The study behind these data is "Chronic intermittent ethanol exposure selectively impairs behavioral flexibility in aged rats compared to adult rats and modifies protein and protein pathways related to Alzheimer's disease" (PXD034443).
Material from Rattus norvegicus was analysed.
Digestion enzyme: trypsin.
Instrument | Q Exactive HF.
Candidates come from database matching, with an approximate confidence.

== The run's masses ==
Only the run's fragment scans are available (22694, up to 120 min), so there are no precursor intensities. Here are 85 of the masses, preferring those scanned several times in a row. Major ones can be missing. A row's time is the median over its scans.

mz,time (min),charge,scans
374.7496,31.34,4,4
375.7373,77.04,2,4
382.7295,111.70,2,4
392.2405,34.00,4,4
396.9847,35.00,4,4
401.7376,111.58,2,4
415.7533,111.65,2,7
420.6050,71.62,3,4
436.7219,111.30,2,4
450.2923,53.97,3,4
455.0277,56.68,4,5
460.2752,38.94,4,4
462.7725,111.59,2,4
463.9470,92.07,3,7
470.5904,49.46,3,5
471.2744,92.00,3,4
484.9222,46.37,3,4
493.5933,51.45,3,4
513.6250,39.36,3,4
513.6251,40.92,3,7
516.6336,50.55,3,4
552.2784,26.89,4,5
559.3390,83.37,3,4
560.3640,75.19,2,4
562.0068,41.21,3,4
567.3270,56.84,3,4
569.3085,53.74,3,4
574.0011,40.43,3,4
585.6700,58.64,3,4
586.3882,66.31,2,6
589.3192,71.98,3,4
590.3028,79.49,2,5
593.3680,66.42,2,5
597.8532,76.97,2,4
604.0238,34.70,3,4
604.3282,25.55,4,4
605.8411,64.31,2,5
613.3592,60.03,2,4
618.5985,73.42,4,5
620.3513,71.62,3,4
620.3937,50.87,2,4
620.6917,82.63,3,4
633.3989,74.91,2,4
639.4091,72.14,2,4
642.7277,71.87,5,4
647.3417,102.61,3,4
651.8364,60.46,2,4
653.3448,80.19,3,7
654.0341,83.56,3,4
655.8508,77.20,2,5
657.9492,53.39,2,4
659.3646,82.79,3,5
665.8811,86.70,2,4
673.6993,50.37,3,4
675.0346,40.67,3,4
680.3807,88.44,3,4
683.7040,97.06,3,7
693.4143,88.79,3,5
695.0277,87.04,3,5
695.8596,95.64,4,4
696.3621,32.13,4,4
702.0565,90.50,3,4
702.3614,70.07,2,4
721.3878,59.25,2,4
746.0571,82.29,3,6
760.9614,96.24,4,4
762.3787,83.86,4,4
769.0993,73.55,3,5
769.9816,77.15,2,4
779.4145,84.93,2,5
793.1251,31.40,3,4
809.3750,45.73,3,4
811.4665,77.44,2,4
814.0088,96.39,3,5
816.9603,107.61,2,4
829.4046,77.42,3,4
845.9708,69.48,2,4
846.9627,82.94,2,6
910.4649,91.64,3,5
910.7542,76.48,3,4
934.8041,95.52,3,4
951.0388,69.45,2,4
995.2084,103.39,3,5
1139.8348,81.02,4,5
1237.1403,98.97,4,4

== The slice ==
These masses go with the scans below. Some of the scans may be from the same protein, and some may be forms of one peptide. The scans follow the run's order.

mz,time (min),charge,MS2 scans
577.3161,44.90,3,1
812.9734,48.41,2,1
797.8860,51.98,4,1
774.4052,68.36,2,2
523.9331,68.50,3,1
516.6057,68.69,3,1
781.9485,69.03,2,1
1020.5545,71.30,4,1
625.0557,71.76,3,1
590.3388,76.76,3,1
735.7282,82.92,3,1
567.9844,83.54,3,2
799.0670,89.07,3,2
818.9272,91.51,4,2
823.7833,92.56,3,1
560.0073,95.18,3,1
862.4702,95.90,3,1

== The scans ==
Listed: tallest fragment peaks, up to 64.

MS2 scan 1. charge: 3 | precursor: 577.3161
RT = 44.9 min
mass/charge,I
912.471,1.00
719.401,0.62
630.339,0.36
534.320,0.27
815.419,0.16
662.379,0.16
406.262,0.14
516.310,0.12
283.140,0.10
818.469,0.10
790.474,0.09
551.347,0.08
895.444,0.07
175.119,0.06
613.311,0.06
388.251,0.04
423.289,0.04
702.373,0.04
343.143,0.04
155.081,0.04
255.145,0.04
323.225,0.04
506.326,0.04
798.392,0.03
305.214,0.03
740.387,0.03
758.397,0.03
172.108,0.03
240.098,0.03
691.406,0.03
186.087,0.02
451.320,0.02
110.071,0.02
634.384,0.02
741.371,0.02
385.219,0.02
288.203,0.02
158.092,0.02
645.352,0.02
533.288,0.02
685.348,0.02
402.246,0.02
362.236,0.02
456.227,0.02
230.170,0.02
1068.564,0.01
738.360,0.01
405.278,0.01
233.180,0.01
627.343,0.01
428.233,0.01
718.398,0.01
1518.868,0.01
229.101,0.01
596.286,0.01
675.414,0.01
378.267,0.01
Annotated peaks: 912.471 -> y8, 719.401 -> b4, 630.339 -> y5, 534.320 -> b2, 815.419 -> y7, 662.379 -> b3, 406.262 -> b1, 516.310 -> b2-H2O, 283.140 -> internal PGQ, 818.469 -> b5, 790.474 -> a5, 895.444 -> y8-NH3, 175.119 -> y1, 613.311 -> y5-NH3, 702.373 -> b4-NH3, 343.143 -> internal PMN, 155.081 -> internal PG, 506.326 -> a2, 798.392 -> y7-NH3, 305.214 -> whole tag, 758.397 -> y6, 691.406 -> a4, 186.087 -> internal QG, 634.384 -> a3, 741.371 -> y6-NH3, 385.219 -> y3-NH3, 288.203 -> y2, 158.092 -> y1-NH3, 645.352 -> b3-NH3, 533.288 -> y4, 402.246 -> y3, 456.227 -> internal PMNL, 1068.564 -> y10, 229.101 -> internal PM, 378.267 -> a1
Leading candidate: (tmtpro)-TQQGVPGQPMNLR 99%
From: Receptor-type tyrosine-protein phosphatase S (Ptprs, Q64605)

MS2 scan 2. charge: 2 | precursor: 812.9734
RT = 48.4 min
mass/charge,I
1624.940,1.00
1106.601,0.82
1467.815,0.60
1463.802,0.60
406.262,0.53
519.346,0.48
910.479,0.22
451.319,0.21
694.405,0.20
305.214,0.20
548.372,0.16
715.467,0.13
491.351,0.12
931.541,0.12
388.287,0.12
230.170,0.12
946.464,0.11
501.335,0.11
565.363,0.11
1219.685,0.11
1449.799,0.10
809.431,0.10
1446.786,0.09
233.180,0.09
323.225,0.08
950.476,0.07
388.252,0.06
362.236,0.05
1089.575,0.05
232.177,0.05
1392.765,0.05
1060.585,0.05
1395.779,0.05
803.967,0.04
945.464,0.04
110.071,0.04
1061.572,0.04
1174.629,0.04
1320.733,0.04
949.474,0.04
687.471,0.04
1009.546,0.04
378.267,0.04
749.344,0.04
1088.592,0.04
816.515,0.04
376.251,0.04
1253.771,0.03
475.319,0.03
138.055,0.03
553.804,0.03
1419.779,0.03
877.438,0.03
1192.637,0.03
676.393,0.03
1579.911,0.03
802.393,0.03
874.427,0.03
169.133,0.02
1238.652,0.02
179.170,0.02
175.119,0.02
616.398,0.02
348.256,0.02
Annotated peaks: 1624.940 -> prec, 1106.601 -> y7, 406.262 -> b1, 519.346 -> b2, 910.479 -> y5, 451.319 -> y1, 694.405 -> y3, 305.214 -> whole tag, 715.467 -> b4, 491.351 -> a2, 931.541 -> b6, 501.335 -> b2-H2O, 565.363 -> y2, 1219.685 -> y8, 809.431 -> y4, 1089.575 -> y7-NH3, 1060.585 -> b7, 803.967 -> prec-H2O++, 1174.629 -> b8, 687.471 -> a4, 1009.546 -> y6, 378.267 -> a1, 1088.592 -> y7-H2O, 816.515 -> b5, 553.804 -> y7++, 676.393 -> y3-H2O, 616.398 -> b3
Leading candidate: (tmtpro)-TIPVTDENK(tmtpro) 99%
From: Ubiquitin-protein ligase E3B (Ube3b, A6J202)

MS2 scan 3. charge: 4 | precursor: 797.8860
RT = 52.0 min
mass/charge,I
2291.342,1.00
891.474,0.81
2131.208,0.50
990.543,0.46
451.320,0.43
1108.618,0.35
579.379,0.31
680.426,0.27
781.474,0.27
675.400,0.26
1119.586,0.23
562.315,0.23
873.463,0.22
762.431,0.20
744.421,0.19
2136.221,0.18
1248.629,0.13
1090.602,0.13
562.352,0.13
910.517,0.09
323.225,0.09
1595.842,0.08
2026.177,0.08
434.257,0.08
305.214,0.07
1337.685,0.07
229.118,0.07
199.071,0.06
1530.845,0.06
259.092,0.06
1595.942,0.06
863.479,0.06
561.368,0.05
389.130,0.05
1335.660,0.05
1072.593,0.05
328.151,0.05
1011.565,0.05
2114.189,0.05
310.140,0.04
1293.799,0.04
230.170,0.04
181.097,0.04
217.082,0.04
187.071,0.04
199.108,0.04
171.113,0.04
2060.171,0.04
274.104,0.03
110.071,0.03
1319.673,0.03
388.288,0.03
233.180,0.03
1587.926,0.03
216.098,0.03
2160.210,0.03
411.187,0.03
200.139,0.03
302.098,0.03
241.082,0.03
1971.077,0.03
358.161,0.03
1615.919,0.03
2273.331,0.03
Annotated peaks: 891.474 -> b5, 990.543 -> b6, 451.320 -> y1, 1108.618 -> y7, 579.379 -> y2, 680.426 -> y3, 781.474 -> y4, 675.400 -> b3, 1119.586 -> b7, 562.315 -> b2, 873.463 -> b5-H2O, 762.431 -> b4, 744.421 -> b4-H2O, 1248.629 -> b8, 1090.602 -> y7-H2O, 562.352 -> y2-NH3, 910.517 -> y5, 434.257 -> b1, 305.214 -> whole tag, 1337.685 -> y10, 229.118 -> internal EV, 199.071 -> internal SE-H2O, 259.092 -> internal EE, 863.479 -> a5, 561.368 -> y2-H2O, 389.130 -> internal SGED, 1335.660 -> b9, 328.151 -> internal PTE, 1011.565 -> y6, 310.140 -> internal PTE-H2O, 181.097 -> internal PT-H2O, 217.082 -> internal SE, 187.071 -> internal GE, 199.108 -> internal PT, 171.113 -> internal PT-CO, 274.104 -> internal ESG, 1319.673 -> y10-H2O, 216.098 -> internal SQ, 302.098 -> internal GED, 241.082 -> internal EE-H2O, 358.161 -> internal EVE
Leading candidate: (tmtpro)-EQLSEVEESGEDSQGGDPTETTQK(tmtpro) 99%
From: Ubiquitin carboxyl-terminal hydrolase 4 (Usp4, B2GUZ1)

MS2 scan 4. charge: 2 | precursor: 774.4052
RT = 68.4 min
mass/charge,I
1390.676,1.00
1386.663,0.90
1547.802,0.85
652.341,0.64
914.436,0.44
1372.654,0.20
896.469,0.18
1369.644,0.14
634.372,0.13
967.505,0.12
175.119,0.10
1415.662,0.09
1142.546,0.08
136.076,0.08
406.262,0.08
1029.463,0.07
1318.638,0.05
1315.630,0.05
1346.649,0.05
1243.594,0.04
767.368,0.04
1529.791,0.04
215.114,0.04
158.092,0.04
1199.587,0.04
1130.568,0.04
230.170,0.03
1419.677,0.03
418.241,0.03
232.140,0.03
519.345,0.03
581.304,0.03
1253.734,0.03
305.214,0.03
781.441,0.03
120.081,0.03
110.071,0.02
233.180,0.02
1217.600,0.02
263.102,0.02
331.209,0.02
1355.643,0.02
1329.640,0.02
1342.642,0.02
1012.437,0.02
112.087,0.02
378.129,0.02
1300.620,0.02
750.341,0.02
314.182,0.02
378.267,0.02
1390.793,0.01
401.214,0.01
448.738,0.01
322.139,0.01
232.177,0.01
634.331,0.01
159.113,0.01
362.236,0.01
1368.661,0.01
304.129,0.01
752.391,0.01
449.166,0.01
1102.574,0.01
Annotated peaks: 1547.802 -> prec, 652.341 -> y6, 914.436 -> y8, 896.469 -> b5, 634.372 -> b3, 967.505 -> b6, 175.119 -> y1, 1142.546 -> y10, 136.076 -> Y immonium, 406.262 -> b1, 1029.463 -> y9, 767.368 -> y7, 215.114 -> y2-NH3, 158.092 -> y1-NH3, 1199.587 -> b8-H2O, 1130.568 -> b7, 418.241 -> y4, 232.140 -> y2, 519.345 -> b2, 581.304 -> y5, 305.214 -> whole tag, 781.441 -> b4, 120.081 -> F immonium, 1217.600 -> b8, 331.209 -> y3, 1012.437 -> y9-NH3, 112.087 -> R-NH3 immonium, 378.129 -> internal DFD, 750.341 -> y7-NH3, 314.182 -> y3-NH3, 378.267 -> a1, 401.214 -> y4-NH3, 322.139 -> internal AYS, 634.331 -> y6-H2O, 304.129 -> internal AYS-H2O, 449.166 -> internal DFDA, 1102.574 -> a7
Leading candidate: (tmtpro)-TIDFDAYSVGR 99%
From: Dihydropyrimidinase-related protein 1 (Crmp1, A0A8I6A2Y7)

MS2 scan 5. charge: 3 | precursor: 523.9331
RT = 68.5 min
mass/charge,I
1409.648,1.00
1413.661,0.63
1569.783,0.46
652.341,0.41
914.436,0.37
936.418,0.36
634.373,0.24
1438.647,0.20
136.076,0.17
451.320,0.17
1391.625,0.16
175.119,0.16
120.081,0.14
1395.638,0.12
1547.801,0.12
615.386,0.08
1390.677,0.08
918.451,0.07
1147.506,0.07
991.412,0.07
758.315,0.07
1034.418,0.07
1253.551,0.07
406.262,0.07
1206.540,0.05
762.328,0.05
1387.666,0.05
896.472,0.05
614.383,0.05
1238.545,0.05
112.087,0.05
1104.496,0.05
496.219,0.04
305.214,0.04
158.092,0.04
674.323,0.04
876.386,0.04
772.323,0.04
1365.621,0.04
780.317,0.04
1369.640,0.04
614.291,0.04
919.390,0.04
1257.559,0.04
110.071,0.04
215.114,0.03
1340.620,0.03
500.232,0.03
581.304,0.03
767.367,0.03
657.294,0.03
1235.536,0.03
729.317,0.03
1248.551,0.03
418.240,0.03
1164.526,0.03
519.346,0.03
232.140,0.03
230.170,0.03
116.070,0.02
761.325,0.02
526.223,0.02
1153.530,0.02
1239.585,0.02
Relative to scan 4, the neutral mass is about 21.98 Da heavier. The peaks in common include scan 4's b1, b2, b3, y1, y2, y4, y5 and y6. Moved by the same mass: that scan's b5 to 918.451, b8 to 1239.585, y8 to 936.418, y10 to 1164.526.
Annotated peaks: 1569.783 -> prec, 652.341 -> y6, 936.418 -> y8, 634.373 -> b3, 136.076 -> Y immonium, 175.119 -> y1, 120.081 -> F immonium, 918.451 -> b5, 1147.506 -> y10-NH3, 1034.418 -> y9-NH3, 406.262 -> b1, 112.087 -> R-NH3 immonium, 305.214 -> whole tag, 158.092 -> y1-NH3, 772.323 -> y7-NH3, 919.390 -> y8-NH3, 215.114 -> y2-NH3, 581.304 -> y5, 418.240 -> y4, 1164.526 -> y10, 519.346 -> b2, 232.140 -> y2, 526.223 -> y9++, 1239.585 -> b8
Leading candidate: (tmtpro)-TIDFDAYSVGR, carrying a sodium ion in place of a proton (+21.982 Da) at an undetermined site 90%
From: Dihydropyrimidinase-related protein 1 (Crmp1, A0A8I6A2Y7)

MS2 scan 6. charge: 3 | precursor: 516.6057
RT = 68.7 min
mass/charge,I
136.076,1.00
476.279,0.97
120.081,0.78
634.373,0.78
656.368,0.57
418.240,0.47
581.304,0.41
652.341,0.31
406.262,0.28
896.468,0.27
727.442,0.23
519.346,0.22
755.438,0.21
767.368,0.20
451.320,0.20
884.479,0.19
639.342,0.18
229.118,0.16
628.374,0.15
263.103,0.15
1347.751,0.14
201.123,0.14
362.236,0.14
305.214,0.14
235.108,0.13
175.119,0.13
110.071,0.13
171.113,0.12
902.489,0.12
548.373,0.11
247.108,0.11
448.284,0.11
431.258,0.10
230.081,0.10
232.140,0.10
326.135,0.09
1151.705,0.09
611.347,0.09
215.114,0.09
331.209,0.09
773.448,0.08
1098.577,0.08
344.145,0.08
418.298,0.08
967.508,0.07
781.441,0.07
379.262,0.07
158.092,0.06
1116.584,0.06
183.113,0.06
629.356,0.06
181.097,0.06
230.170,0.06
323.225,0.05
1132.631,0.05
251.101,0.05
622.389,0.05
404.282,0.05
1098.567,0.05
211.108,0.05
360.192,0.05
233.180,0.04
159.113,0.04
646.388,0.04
The same neutral mass as scan 4, in a different charge state and at about the same time. Recurring here: that scan's b6, y1, y2, y3, y4, y5, y6 and y7.
Annotated peaks: 136.076 -> Y immonium, 120.081 -> F immonium, 634.373 -> b3, 418.240 -> y4, 581.304 -> y5, 652.341 -> y6, 406.262 -> b1, 896.468 -> b5, 519.346 -> b2, 767.368 -> y7, 229.118 -> internal ID, 263.103 -> internal DF, 201.123 -> internal ID-CO, 305.214 -> whole tag, 235.108 -> internal AY, 175.119 -> y1, 232.140 -> y2, 215.114 -> y2-NH3, 331.209 -> y3, 967.508 -> b6, 781.441 -> b4, 158.092 -> y1-NH3, 251.101 -> internal YS
Leading candidate: (tmtpro)-TIDFDAYSVGR 99%
From: Dihydropyrimidinase-related protein 1 (Crmp1, A0A8I6A2Y7)

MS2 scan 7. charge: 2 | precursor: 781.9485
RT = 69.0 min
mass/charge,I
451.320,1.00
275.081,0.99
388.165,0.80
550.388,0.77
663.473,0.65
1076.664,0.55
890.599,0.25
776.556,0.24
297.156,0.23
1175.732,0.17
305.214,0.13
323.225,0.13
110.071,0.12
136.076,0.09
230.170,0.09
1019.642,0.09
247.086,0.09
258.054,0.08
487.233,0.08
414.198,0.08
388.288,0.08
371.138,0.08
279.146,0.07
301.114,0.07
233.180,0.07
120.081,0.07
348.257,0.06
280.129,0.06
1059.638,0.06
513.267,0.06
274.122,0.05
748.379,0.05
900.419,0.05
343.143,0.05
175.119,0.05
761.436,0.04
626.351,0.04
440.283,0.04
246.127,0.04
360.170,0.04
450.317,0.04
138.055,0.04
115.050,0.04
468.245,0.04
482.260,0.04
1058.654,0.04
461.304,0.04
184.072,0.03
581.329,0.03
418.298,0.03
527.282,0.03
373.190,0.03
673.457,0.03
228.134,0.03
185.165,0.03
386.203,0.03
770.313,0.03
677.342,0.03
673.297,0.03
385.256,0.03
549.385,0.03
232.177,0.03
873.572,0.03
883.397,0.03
Annotated peaks: 451.320 -> y1, 275.081 -> b2, 388.165 -> b3, 550.388 -> y2, 663.473 -> y3, 1076.664 -> y7, 890.599 -> y5, 776.556 -> y4, 1175.732 -> y8, 305.214 -> whole tag, 1019.642 -> y6, 247.086 -> a2, 258.054 -> b2-NH3, 487.233 -> b4, 414.198 -> internal GENL, 371.138 -> b3-NH3, 301.114 -> internal GEN, 1059.638 -> y7-NH3, 274.122 -> internal C(cam)L, 900.419 -> b8, 440.283 -> internal NLLV, 246.127 -> internal C(cam)L-CO, 360.170 -> a3, 1058.654 -> y7-H2O, 373.190 -> internal C(cam)LV, 228.134 -> internal NL, 770.313 -> b7-NH3, 673.297 -> b6, 873.572 -> y5-NH3, 883.397 -> b8-NH3
Leading candidate: NC(cam)LVGENLLVK(tmtpro) 99%
From: BDNF/NT-3 growth factors receptor (Ntrk2, Q63604)

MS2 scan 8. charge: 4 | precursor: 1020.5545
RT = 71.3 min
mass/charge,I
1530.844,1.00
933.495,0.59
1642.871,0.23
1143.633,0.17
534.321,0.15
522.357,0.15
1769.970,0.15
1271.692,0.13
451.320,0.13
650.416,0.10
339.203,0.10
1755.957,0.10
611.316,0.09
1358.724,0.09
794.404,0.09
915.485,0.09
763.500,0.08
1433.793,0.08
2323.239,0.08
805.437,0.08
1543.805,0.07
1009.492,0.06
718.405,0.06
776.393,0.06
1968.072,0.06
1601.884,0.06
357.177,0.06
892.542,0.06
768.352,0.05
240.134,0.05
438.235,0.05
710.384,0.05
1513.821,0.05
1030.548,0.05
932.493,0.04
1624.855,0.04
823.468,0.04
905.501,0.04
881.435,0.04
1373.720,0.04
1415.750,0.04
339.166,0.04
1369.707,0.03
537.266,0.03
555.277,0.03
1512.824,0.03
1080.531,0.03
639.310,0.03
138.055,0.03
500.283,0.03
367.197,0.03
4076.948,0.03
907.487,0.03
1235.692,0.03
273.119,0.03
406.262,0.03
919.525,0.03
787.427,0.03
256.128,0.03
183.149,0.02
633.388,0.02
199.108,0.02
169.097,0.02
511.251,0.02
Annotated peaks: 1530.844 -> y11, 933.495 -> b6, 1642.871 -> b13, 1143.633 -> b8, 534.321 -> b2, 522.357 -> y2, 1769.970 -> y14, 1271.692 -> b9, 451.320 -> y1, 650.416 -> y3, 339.203 -> internal QPL, 1755.957 -> b14, 611.316 -> internal PLQSGQ, 1358.724 -> b10, 915.485 -> b6-H2O, 763.500 -> y4, 1433.793 -> y10, 805.437 -> b5, 1543.805 -> b12, 718.405 -> b4, 1968.072 -> y16, 1601.884 -> y12, 357.177 -> internal PSAT, 892.542 -> y5, 240.134 -> internal PAA, 438.235 -> internal PTPAA, 1513.821 -> y11-NH3, 1030.548 -> b7, 1624.855 -> b13-H2O, 905.501 -> a6, 1415.750 -> b11, 555.277 -> internal PSATPT, 1512.824 -> y11-H2O, 639.310 -> internal PPTSQQ, 367.197 -> internal PTPA, 1235.692 -> y8, 273.119 -> internal QSG, 406.262 -> b1, 787.427 -> b5-H2O, 256.128 -> internal PSA, 633.388 -> y3-NH3, 199.108 -> internal TP, 169.097 -> internal PA, 511.251 -> internal PPTSQ
Leading candidate: (tmtpro)-TQPSSQPLQSGQVLPSATPTPAAPPTSQQELQAK(tmtpro) 99%
From: Nuclear receptor coactivator 5 (Ncoa5, A0A8I6AHM9)

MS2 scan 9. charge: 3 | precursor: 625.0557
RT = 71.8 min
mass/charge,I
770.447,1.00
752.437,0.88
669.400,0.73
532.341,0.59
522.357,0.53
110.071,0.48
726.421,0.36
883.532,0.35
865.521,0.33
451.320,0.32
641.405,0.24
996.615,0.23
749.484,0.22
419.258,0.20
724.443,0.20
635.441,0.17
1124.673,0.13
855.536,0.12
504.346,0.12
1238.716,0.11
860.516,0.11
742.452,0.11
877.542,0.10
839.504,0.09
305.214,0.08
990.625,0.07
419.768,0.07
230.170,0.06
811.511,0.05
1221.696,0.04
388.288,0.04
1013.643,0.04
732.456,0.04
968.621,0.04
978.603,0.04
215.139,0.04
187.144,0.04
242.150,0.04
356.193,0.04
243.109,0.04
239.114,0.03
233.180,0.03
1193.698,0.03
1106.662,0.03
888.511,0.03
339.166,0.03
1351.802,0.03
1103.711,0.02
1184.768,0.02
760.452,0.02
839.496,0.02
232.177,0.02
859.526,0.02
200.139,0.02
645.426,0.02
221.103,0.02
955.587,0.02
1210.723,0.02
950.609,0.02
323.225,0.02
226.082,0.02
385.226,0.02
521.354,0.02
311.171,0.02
Annotated peaks: 770.447 -> b4, 752.437 -> b4-H2O, 669.400 -> b3, 532.341 -> b2, 522.357 -> y2, 110.071 -> H immonium, 883.532 -> b5, 865.521 -> b5-H2O, 451.320 -> y1, 641.405 -> a3, 996.615 -> b6, 749.484 -> y4, 419.258 -> b1, 635.441 -> y3, 1124.673 -> b7, 855.536 -> a5, 504.346 -> a2, 1238.716 -> b8, 860.516 -> y5-NH3, 742.452 -> a4, 877.542 -> y5, 305.214 -> whole tag, 990.625 -> y6, 1221.696 -> b8-NH3, 732.456 -> y4-NH3, 968.621 -> a6, 978.603 -> b6-H2O, 215.139 -> internal TL, 187.144 -> internal TL-CO, 242.150 -> internal LQ, 356.193 -> internal LQN, 243.109 -> internal QN, 239.114 -> internal HT, 1106.662 -> b7-H2O, 1351.802 -> b9, 1103.711 -> y7, 221.103 -> internal HT-H2O, 1210.723 -> a8
Leading candidate: (tmtpro)-NIHTLLQNLAK(tmtpro) 99%
From: BDNF/NT-3 growth factors receptor (Ntrk2, Q63604)

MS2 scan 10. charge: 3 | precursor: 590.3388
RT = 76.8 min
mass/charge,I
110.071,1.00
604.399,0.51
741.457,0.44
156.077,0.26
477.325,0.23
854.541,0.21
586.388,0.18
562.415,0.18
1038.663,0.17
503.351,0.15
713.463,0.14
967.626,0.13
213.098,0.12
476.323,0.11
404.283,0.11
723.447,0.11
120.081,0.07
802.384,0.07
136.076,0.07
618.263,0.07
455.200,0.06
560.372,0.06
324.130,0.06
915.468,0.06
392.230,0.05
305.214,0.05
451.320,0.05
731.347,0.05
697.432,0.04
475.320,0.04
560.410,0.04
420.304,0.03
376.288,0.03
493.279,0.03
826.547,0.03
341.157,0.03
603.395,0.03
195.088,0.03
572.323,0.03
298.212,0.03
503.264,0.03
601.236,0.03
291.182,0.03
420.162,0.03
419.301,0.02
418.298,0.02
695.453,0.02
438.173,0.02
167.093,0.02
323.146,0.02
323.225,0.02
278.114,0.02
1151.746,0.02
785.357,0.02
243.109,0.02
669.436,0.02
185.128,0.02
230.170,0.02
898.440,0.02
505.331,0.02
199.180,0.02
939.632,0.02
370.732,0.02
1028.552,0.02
Annotated peaks: 110.071 -> H immonium, 604.399 -> b3, 741.457 -> b4, 156.077 -> y1, 854.541 -> b5, 586.388 -> b3-H2O, 1038.663 -> b7, 503.351 -> b2, 713.463 -> a4, 967.626 -> b6, 213.098 -> y2, 404.283 -> b1, 723.447 -> b4-H2O, 802.384 -> y7, 136.076 -> Y immonium, 618.263 -> y5, 455.200 -> y4, 324.130 -> y3-NH3, 915.468 -> y8, 305.214 -> whole tag, 731.347 -> y6, 376.288 -> a1, 826.547 -> a5, 341.157 -> y3, 195.088 -> y2-H2O, 298.212 -> internal LLA, 601.236 -> y5-NH3, 438.173 -> y4-NH3, 323.146 -> y3-H2O, 278.114 -> internal YN, 1151.746 -> b8, 785.357 -> y7-NH3, 243.109 -> internal NQ, 185.128 -> internal LA, 898.440 -> y8-NH3, 939.632 -> a6, 1028.552 -> y9
Leading candidate: (tmtpro)-VVTHLLALYNQGH 99%
From: Synaptic vesicle membrane protein VAT-1 homolog (Vat1, Q3MIE4)

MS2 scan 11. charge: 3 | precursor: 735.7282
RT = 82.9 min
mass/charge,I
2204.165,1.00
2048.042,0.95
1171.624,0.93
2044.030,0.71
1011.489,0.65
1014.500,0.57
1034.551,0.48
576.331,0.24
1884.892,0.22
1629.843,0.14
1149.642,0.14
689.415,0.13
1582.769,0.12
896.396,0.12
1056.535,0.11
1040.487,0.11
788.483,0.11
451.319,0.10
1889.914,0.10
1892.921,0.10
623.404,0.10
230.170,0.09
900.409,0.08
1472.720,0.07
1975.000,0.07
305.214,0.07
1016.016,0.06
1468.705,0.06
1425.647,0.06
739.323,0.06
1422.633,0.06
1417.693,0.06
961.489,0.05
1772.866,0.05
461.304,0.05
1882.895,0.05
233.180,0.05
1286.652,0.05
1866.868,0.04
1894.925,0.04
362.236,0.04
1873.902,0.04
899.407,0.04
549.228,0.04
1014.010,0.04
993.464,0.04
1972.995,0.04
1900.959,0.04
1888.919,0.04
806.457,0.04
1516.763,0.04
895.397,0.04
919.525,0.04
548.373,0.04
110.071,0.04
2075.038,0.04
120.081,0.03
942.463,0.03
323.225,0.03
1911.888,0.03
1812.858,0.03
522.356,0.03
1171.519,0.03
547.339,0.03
Annotated peaks: 576.331 -> b3, 1629.843 -> y13, 1149.642 -> y9, 689.415 -> b4, 1582.769 -> b13, 1056.535 -> b7, 788.483 -> b5, 451.319 -> y1, 623.404 -> y3, 305.214 -> whole tag, 1417.693 -> y11, 461.304 -> b2, 1286.652 -> y10, 362.236 -> b1, 1516.763 -> y12, 919.525 -> b6, 522.356 -> y2
Leading candidate: (tmtpro)-GVDIVMDPLGGSDTAK(tmtpro) plus a sodium ion in place of a proton (+21.982 Da), site not determined 90%
From: Synaptic vesicle membrane protein VAT-1 homolog (Vat1, Q3MIE4)

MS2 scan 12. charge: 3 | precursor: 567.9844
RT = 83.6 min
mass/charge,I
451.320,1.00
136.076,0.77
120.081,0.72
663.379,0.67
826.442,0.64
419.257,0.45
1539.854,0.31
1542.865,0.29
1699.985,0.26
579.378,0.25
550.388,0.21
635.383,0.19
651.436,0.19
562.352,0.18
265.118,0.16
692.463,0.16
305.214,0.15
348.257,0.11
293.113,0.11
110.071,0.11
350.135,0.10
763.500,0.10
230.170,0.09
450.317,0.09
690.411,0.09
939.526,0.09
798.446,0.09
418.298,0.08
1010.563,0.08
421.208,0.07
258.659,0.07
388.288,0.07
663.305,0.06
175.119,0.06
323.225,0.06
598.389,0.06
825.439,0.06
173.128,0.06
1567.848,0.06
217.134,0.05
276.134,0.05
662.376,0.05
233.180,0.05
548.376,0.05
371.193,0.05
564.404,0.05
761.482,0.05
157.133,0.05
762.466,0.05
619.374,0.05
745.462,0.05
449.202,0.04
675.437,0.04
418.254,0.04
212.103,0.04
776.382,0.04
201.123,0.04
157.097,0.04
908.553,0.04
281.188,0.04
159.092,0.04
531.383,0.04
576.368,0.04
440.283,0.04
Annotated peaks: 451.320 -> y1, 136.076 -> Y immonium, 120.081 -> F immonium, 550.388 -> y2, 651.436 -> y3, 265.118 -> a2, 305.214 -> whole tag, 293.113 -> b2, 350.135 -> b3, 421.208 -> a4, 371.193 -> internal GVVD, 761.482 -> y4-H2O, 762.466 -> y4-NH3, 449.202 -> b4, 776.382 -> b7, 908.553 -> y5-H2O
Leading candidate: YEGVVDIFQTVK(tmtpro) 99%
From: Receptor-type tyrosine-protein phosphatase S (Ptprs, Q64605)

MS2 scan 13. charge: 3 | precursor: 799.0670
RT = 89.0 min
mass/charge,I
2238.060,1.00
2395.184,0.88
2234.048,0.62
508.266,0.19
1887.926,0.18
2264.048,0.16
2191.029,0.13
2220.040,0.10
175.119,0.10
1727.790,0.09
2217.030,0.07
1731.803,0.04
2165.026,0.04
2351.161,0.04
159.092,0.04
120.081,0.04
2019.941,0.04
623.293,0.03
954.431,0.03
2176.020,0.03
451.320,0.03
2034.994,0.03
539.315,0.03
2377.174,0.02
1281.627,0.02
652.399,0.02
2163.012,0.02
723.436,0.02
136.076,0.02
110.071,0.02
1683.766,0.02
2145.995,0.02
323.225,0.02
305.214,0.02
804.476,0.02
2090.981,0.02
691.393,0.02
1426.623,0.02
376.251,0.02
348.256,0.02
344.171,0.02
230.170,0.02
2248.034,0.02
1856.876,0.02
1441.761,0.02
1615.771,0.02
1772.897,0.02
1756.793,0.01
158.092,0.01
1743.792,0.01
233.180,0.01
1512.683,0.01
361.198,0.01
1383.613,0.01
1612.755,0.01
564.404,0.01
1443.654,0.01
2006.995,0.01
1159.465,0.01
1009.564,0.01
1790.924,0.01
Annotated peaks: 2395.184 -> prec, 508.266 -> y3, 1887.926 -> b15, 175.119 -> y1, 159.092 -> W immonium, 120.081 -> F immonium, 2019.941 -> y17, 623.293 -> y4, 954.431 -> y7, 2034.994 -> b16, 539.315 -> b2, 652.399 -> b3, 723.436 -> b4, 136.076 -> Y immonium, 305.214 -> whole tag, 1426.623 -> y12-NH3, 376.251 -> b1, 348.256 -> a1, 344.171 -> y2-NH3, 1856.876 -> y16, 1441.761 -> b11, 1772.897 -> b14, 158.092 -> y1-NH3, 1743.792 -> y15, 361.198 -> y2, 1443.654 -> y12, 2006.995 -> a16, 1159.465 -> y9-NH3, 1009.564 -> b7
Leading candidate: (tmtpro)-AYIATQGPLAETTEDFWR plus a sodium ion in place of a proton (+21.982 Da), site not determined 90%
From: Receptor-type tyrosine-protein phosphatase S (Ptprs, Q64605)

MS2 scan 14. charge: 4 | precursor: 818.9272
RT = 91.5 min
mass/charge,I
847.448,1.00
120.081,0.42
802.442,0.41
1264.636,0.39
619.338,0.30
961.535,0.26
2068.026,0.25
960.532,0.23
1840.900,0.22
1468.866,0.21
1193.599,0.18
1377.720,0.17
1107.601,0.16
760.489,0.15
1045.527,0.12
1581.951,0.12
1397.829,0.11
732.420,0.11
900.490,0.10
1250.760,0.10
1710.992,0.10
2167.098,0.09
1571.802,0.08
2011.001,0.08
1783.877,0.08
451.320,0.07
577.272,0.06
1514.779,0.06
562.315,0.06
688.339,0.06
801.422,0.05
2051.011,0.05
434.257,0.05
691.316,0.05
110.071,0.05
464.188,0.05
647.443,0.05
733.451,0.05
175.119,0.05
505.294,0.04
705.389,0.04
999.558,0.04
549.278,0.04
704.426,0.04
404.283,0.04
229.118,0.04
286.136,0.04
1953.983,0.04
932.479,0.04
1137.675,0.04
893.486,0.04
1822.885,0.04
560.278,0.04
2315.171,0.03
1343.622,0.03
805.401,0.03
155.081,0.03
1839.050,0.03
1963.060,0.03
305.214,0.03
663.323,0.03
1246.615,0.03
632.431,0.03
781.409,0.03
Annotated peaks: 847.448 -> b6, 120.081 -> F immonium, 802.442 -> y8, 619.338 -> b4, 961.535 -> b7 iso1, 960.532 -> b7, 1107.601 -> b8, 1045.527 -> y10, 732.420 -> b5, 562.315 -> b3, 434.257 -> b1, 110.071 -> H immonium, 175.119 -> y1, 505.294 -> b2, 705.389 -> y7, 704.426 -> a5, 229.118 -> internal ID, 1822.885 -> y18-NH3, 155.081 -> internal GP, 305.214 -> whole tag, 1246.615 -> y12-NH3
Leading candidate: (tmtpro)-EAGGIDLFVGGIGPDGHIAFNEPGSSLVSR 90%
From: Glucosamine-6-phosphate isomerase (Gnpda2, F7FL82)

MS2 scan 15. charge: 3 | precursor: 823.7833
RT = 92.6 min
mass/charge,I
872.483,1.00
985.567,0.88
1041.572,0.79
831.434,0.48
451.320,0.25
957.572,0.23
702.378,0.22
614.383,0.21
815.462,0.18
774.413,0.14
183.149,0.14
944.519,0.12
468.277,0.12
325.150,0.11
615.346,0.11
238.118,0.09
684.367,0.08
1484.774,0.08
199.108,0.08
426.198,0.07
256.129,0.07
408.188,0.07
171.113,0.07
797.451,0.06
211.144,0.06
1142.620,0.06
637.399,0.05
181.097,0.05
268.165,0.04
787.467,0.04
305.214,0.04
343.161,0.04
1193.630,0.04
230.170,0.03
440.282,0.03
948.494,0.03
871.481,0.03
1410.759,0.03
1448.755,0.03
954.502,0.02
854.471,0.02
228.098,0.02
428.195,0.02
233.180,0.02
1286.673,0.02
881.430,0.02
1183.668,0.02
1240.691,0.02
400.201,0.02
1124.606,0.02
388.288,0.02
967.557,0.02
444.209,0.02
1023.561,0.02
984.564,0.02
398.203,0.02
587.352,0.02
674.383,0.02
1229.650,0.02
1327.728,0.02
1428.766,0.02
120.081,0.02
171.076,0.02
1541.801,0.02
Annotated peaks: 872.483 -> b5, 985.567 -> b6, 1041.572 -> y6, 831.434 -> y4, 451.320 -> y1, 957.572 -> a6, 702.378 -> b3, 614.383 -> y2, 815.462 -> b4, 774.413 -> y3, 183.149 -> internal LP-CO, 944.519 -> y5, 468.277 -> b1, 615.346 -> b2, 238.118 -> internal PTG-H2O, 684.367 -> b3-H2O, 1484.774 -> y11, 199.108 -> internal PT, 256.129 -> internal PTG, 171.113 -> internal LG, 797.451 -> b4-H2O, 211.144 -> internal LP, 1142.620 -> y7, 181.097 -> internal PT-H2O, 268.165 -> internal GLP, 787.467 -> a4, 305.214 -> whole tag, 343.161 -> internal PTGS, 440.282 -> a1, 1410.759 -> b11-H2O, 854.471 -> b5-H2O, 428.195 -> internal PLGC(cam), 1286.673 -> y9, 1183.668 -> b8, 1240.691 -> b9, 1124.606 -> y7-H2O, 967.557 -> b6-H2O, 444.209 -> internal PTGST, 587.352 -> a2, 674.383 -> a3, 1229.650 -> y8, 1327.728 -> b10, 1428.766 -> b11, 120.081 -> F immonium
Leading candidate: (tmtpro)-YFSLGLPTGSTPLGC(cam)YK(tmtpro) 99%
From: Glucosamine-6-phosphate isomerase (Gnpda2, F7FL82)

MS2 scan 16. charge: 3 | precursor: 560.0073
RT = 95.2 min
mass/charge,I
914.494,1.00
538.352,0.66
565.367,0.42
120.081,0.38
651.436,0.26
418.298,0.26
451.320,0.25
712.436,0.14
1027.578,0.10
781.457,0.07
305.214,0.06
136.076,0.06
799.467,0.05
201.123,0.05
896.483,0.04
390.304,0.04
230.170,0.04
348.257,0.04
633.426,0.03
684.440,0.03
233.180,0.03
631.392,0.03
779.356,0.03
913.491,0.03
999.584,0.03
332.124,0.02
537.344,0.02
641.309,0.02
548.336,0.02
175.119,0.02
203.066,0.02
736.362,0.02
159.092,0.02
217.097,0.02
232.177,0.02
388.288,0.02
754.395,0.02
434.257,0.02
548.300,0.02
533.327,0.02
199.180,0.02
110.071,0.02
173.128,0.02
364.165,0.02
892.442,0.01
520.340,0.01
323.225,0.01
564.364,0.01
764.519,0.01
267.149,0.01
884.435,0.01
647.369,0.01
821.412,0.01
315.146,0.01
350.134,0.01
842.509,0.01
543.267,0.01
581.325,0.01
Annotated peaks: 914.494 -> b5, 538.352 -> y2, 565.367 -> b2, 120.081 -> F immonium, 651.436 -> y3, 418.298 -> b1, 451.320 -> y1, 712.436 -> b3, 1027.578 -> b6, 781.457 -> b4-H2O, 305.214 -> whole tag, 799.467 -> b4, 201.123 -> internal LS, 896.483 -> b5-H2O, 390.304 -> a1, 633.426 -> y3-H2O, 684.440 -> a3, 999.584 -> a6, 332.124 -> internal FSD-H2O, 203.066 -> internal SD, 173.128 -> internal LS-CO, 520.340 -> y2-H2O, 764.519 -> y4, 350.134 -> internal FSD
Leading candidate: (tmtpro)-IFFSDILSK(tmtpro) 99%
From: Ubiquitin-protein ligase E3B (Ube3b, A6J202)

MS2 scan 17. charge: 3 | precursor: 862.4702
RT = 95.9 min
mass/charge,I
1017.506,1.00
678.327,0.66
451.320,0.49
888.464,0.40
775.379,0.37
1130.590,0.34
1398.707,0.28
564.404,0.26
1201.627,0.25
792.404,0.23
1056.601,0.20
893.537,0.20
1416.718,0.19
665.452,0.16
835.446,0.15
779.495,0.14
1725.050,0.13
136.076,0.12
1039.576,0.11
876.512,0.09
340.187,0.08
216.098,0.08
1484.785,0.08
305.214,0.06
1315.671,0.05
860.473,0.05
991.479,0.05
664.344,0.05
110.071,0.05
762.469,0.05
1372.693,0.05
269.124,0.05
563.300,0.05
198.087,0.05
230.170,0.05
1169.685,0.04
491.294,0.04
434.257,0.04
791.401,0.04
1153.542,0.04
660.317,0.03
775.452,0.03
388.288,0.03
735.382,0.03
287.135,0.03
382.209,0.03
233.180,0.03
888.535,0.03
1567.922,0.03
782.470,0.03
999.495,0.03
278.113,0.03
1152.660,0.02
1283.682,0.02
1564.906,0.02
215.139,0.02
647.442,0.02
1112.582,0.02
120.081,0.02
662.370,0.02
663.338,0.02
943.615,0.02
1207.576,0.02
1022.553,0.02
Annotated peaks: 1017.506 -> b6, 678.327 -> b3, 451.320 -> y1, 888.464 -> b5, 775.379 -> b4, 1130.590 -> b7, 1398.707 -> b10-H2O, 564.404 -> y2, 1201.627 -> b8, 1056.601 -> y6, 893.537 -> y5, 1416.718 -> b10, 665.452 -> y3, 779.495 -> y4, 136.076 -> Y immonium, 1039.576 -> y6-NH3, 876.512 -> y5-NH3, 340.187 -> internal PLE, 216.098 -> internal NT, 305.214 -> whole tag, 1315.671 -> b9, 860.473 -> a5, 762.469 -> y4-NH3, 269.124 -> internal ANT-H2O, 563.300 -> b2, 198.087 -> internal NT-H2O, 1169.685 -> y7, 434.257 -> b1, 660.317 -> b3-H2O, 287.135 -> internal ANT, 999.495 -> b6-H2O, 278.113 -> internal YN, 1152.660 -> y7-NH3, 215.139 -> internal TL, 647.442 -> y3-H2O, 1112.582 -> b7-H2O
Leading candidate: (tmtpro)-EEDPLELANTLYNNTIK(tmtpro) 99%
From: Deoxyribonuclease TATDN1 (Tatdn1, A0A8I6AHP3)

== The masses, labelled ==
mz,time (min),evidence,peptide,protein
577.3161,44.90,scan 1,(tmtpro)-TQQGVPGQPMNLR,Ptprs
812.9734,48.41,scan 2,(tmtpro)-TIPVTDENK(tmtpro),Ube3b
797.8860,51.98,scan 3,(tmtpro)-EQLSEVEESGEDSQGGDPTETTQK(tmtpro),Usp4
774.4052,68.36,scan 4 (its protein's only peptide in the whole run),(tmtpro)-TIDFDAYSVGR,Crmp1 (rests on one peptide)
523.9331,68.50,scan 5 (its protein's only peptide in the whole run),(tmtpro)-TIDFDAYSVGR + a sodium ion in place of a proton (+21.982 Da) (site open),Crmp1 (rests on one peptide)
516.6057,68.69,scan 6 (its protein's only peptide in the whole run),(tmtpro)-TIDFDAYSVGR,Crmp1 (rests on one peptide)
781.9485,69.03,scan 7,NC(cam)LVGENLLVK(tmtpro),Ntrk2
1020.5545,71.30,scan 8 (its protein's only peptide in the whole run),(tmtpro)-TQPSSQPLQSGQVLPSATPTPAAPPTSQQELQAK(tmtpro),Ncoa5 (rests on one peptide)
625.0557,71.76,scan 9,(tmtpro)-NIHTLLQNLAK(tmtpro),Ntrk2
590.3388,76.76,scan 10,(tmtpro)-VVTHLLALYNQGH,Vat1
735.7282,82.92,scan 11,(tmtpro)-GVDIVMDPLGGSDTAK(tmtpro) + a sodium ion in place of a proton (+21.982 Da) (site open),Vat1
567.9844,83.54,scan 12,YEGVVDIFQTVK(tmtpro),Ptprs
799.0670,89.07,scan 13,(tmtpro)-AYIATQGPLAETTEDFWR + a sodium ion in place of a proton (+21.982 Da) (site open),Ptprs
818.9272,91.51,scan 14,(tmtpro)-EAGGIDLFVGGIGPDGHIAFNEPGSSLVSR,Gnpda2
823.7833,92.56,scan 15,(tmtpro)-YFSLGLPTGSTPLGC(cam)YK(tmtpro),Gnpda2
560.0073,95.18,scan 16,(tmtpro)-IFFSDILSK(tmtpro),Ube3b
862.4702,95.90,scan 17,(tmtpro)-EEDPLELANTLYNNTIK(tmtpro),Tatdn1

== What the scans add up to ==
- Scans 1, 12 and 13: 3 peptides of Receptor-type tyrosine-protein phosphatase S (Ptprs, Q64605). These scans cover residues 507-519, 1708-1725 and 1861-1872 of its 1907 residues.
- Scans 2 and 16: 2 peptides of Ubiquitin-protein ligase E3B (Ube3b, A6J202). These scans cover residues 396-404 and 870-878 of its 1070 residues.
- Scans 7 and 9: 2 peptides of BDNF/NT-3 growth factors receptor (Ntrk2, Q63604). These scans cover residues 680-690 and 801-811 of its 821 residues.
- Scans 10 and 11: 2 peptides of Synaptic vesicle membrane protein VAT-1 homolog (Vat1, Q3MIE4). These scans cover residues 267-282 and 352-364 of its 404 residues.
- Scans 14 and 15: 2 peptides of Glucosamine-6-phosphate isomerase (Gnpda2, F7FL82). These scans cover residues 34-50 and 127-156 of its 276 residues.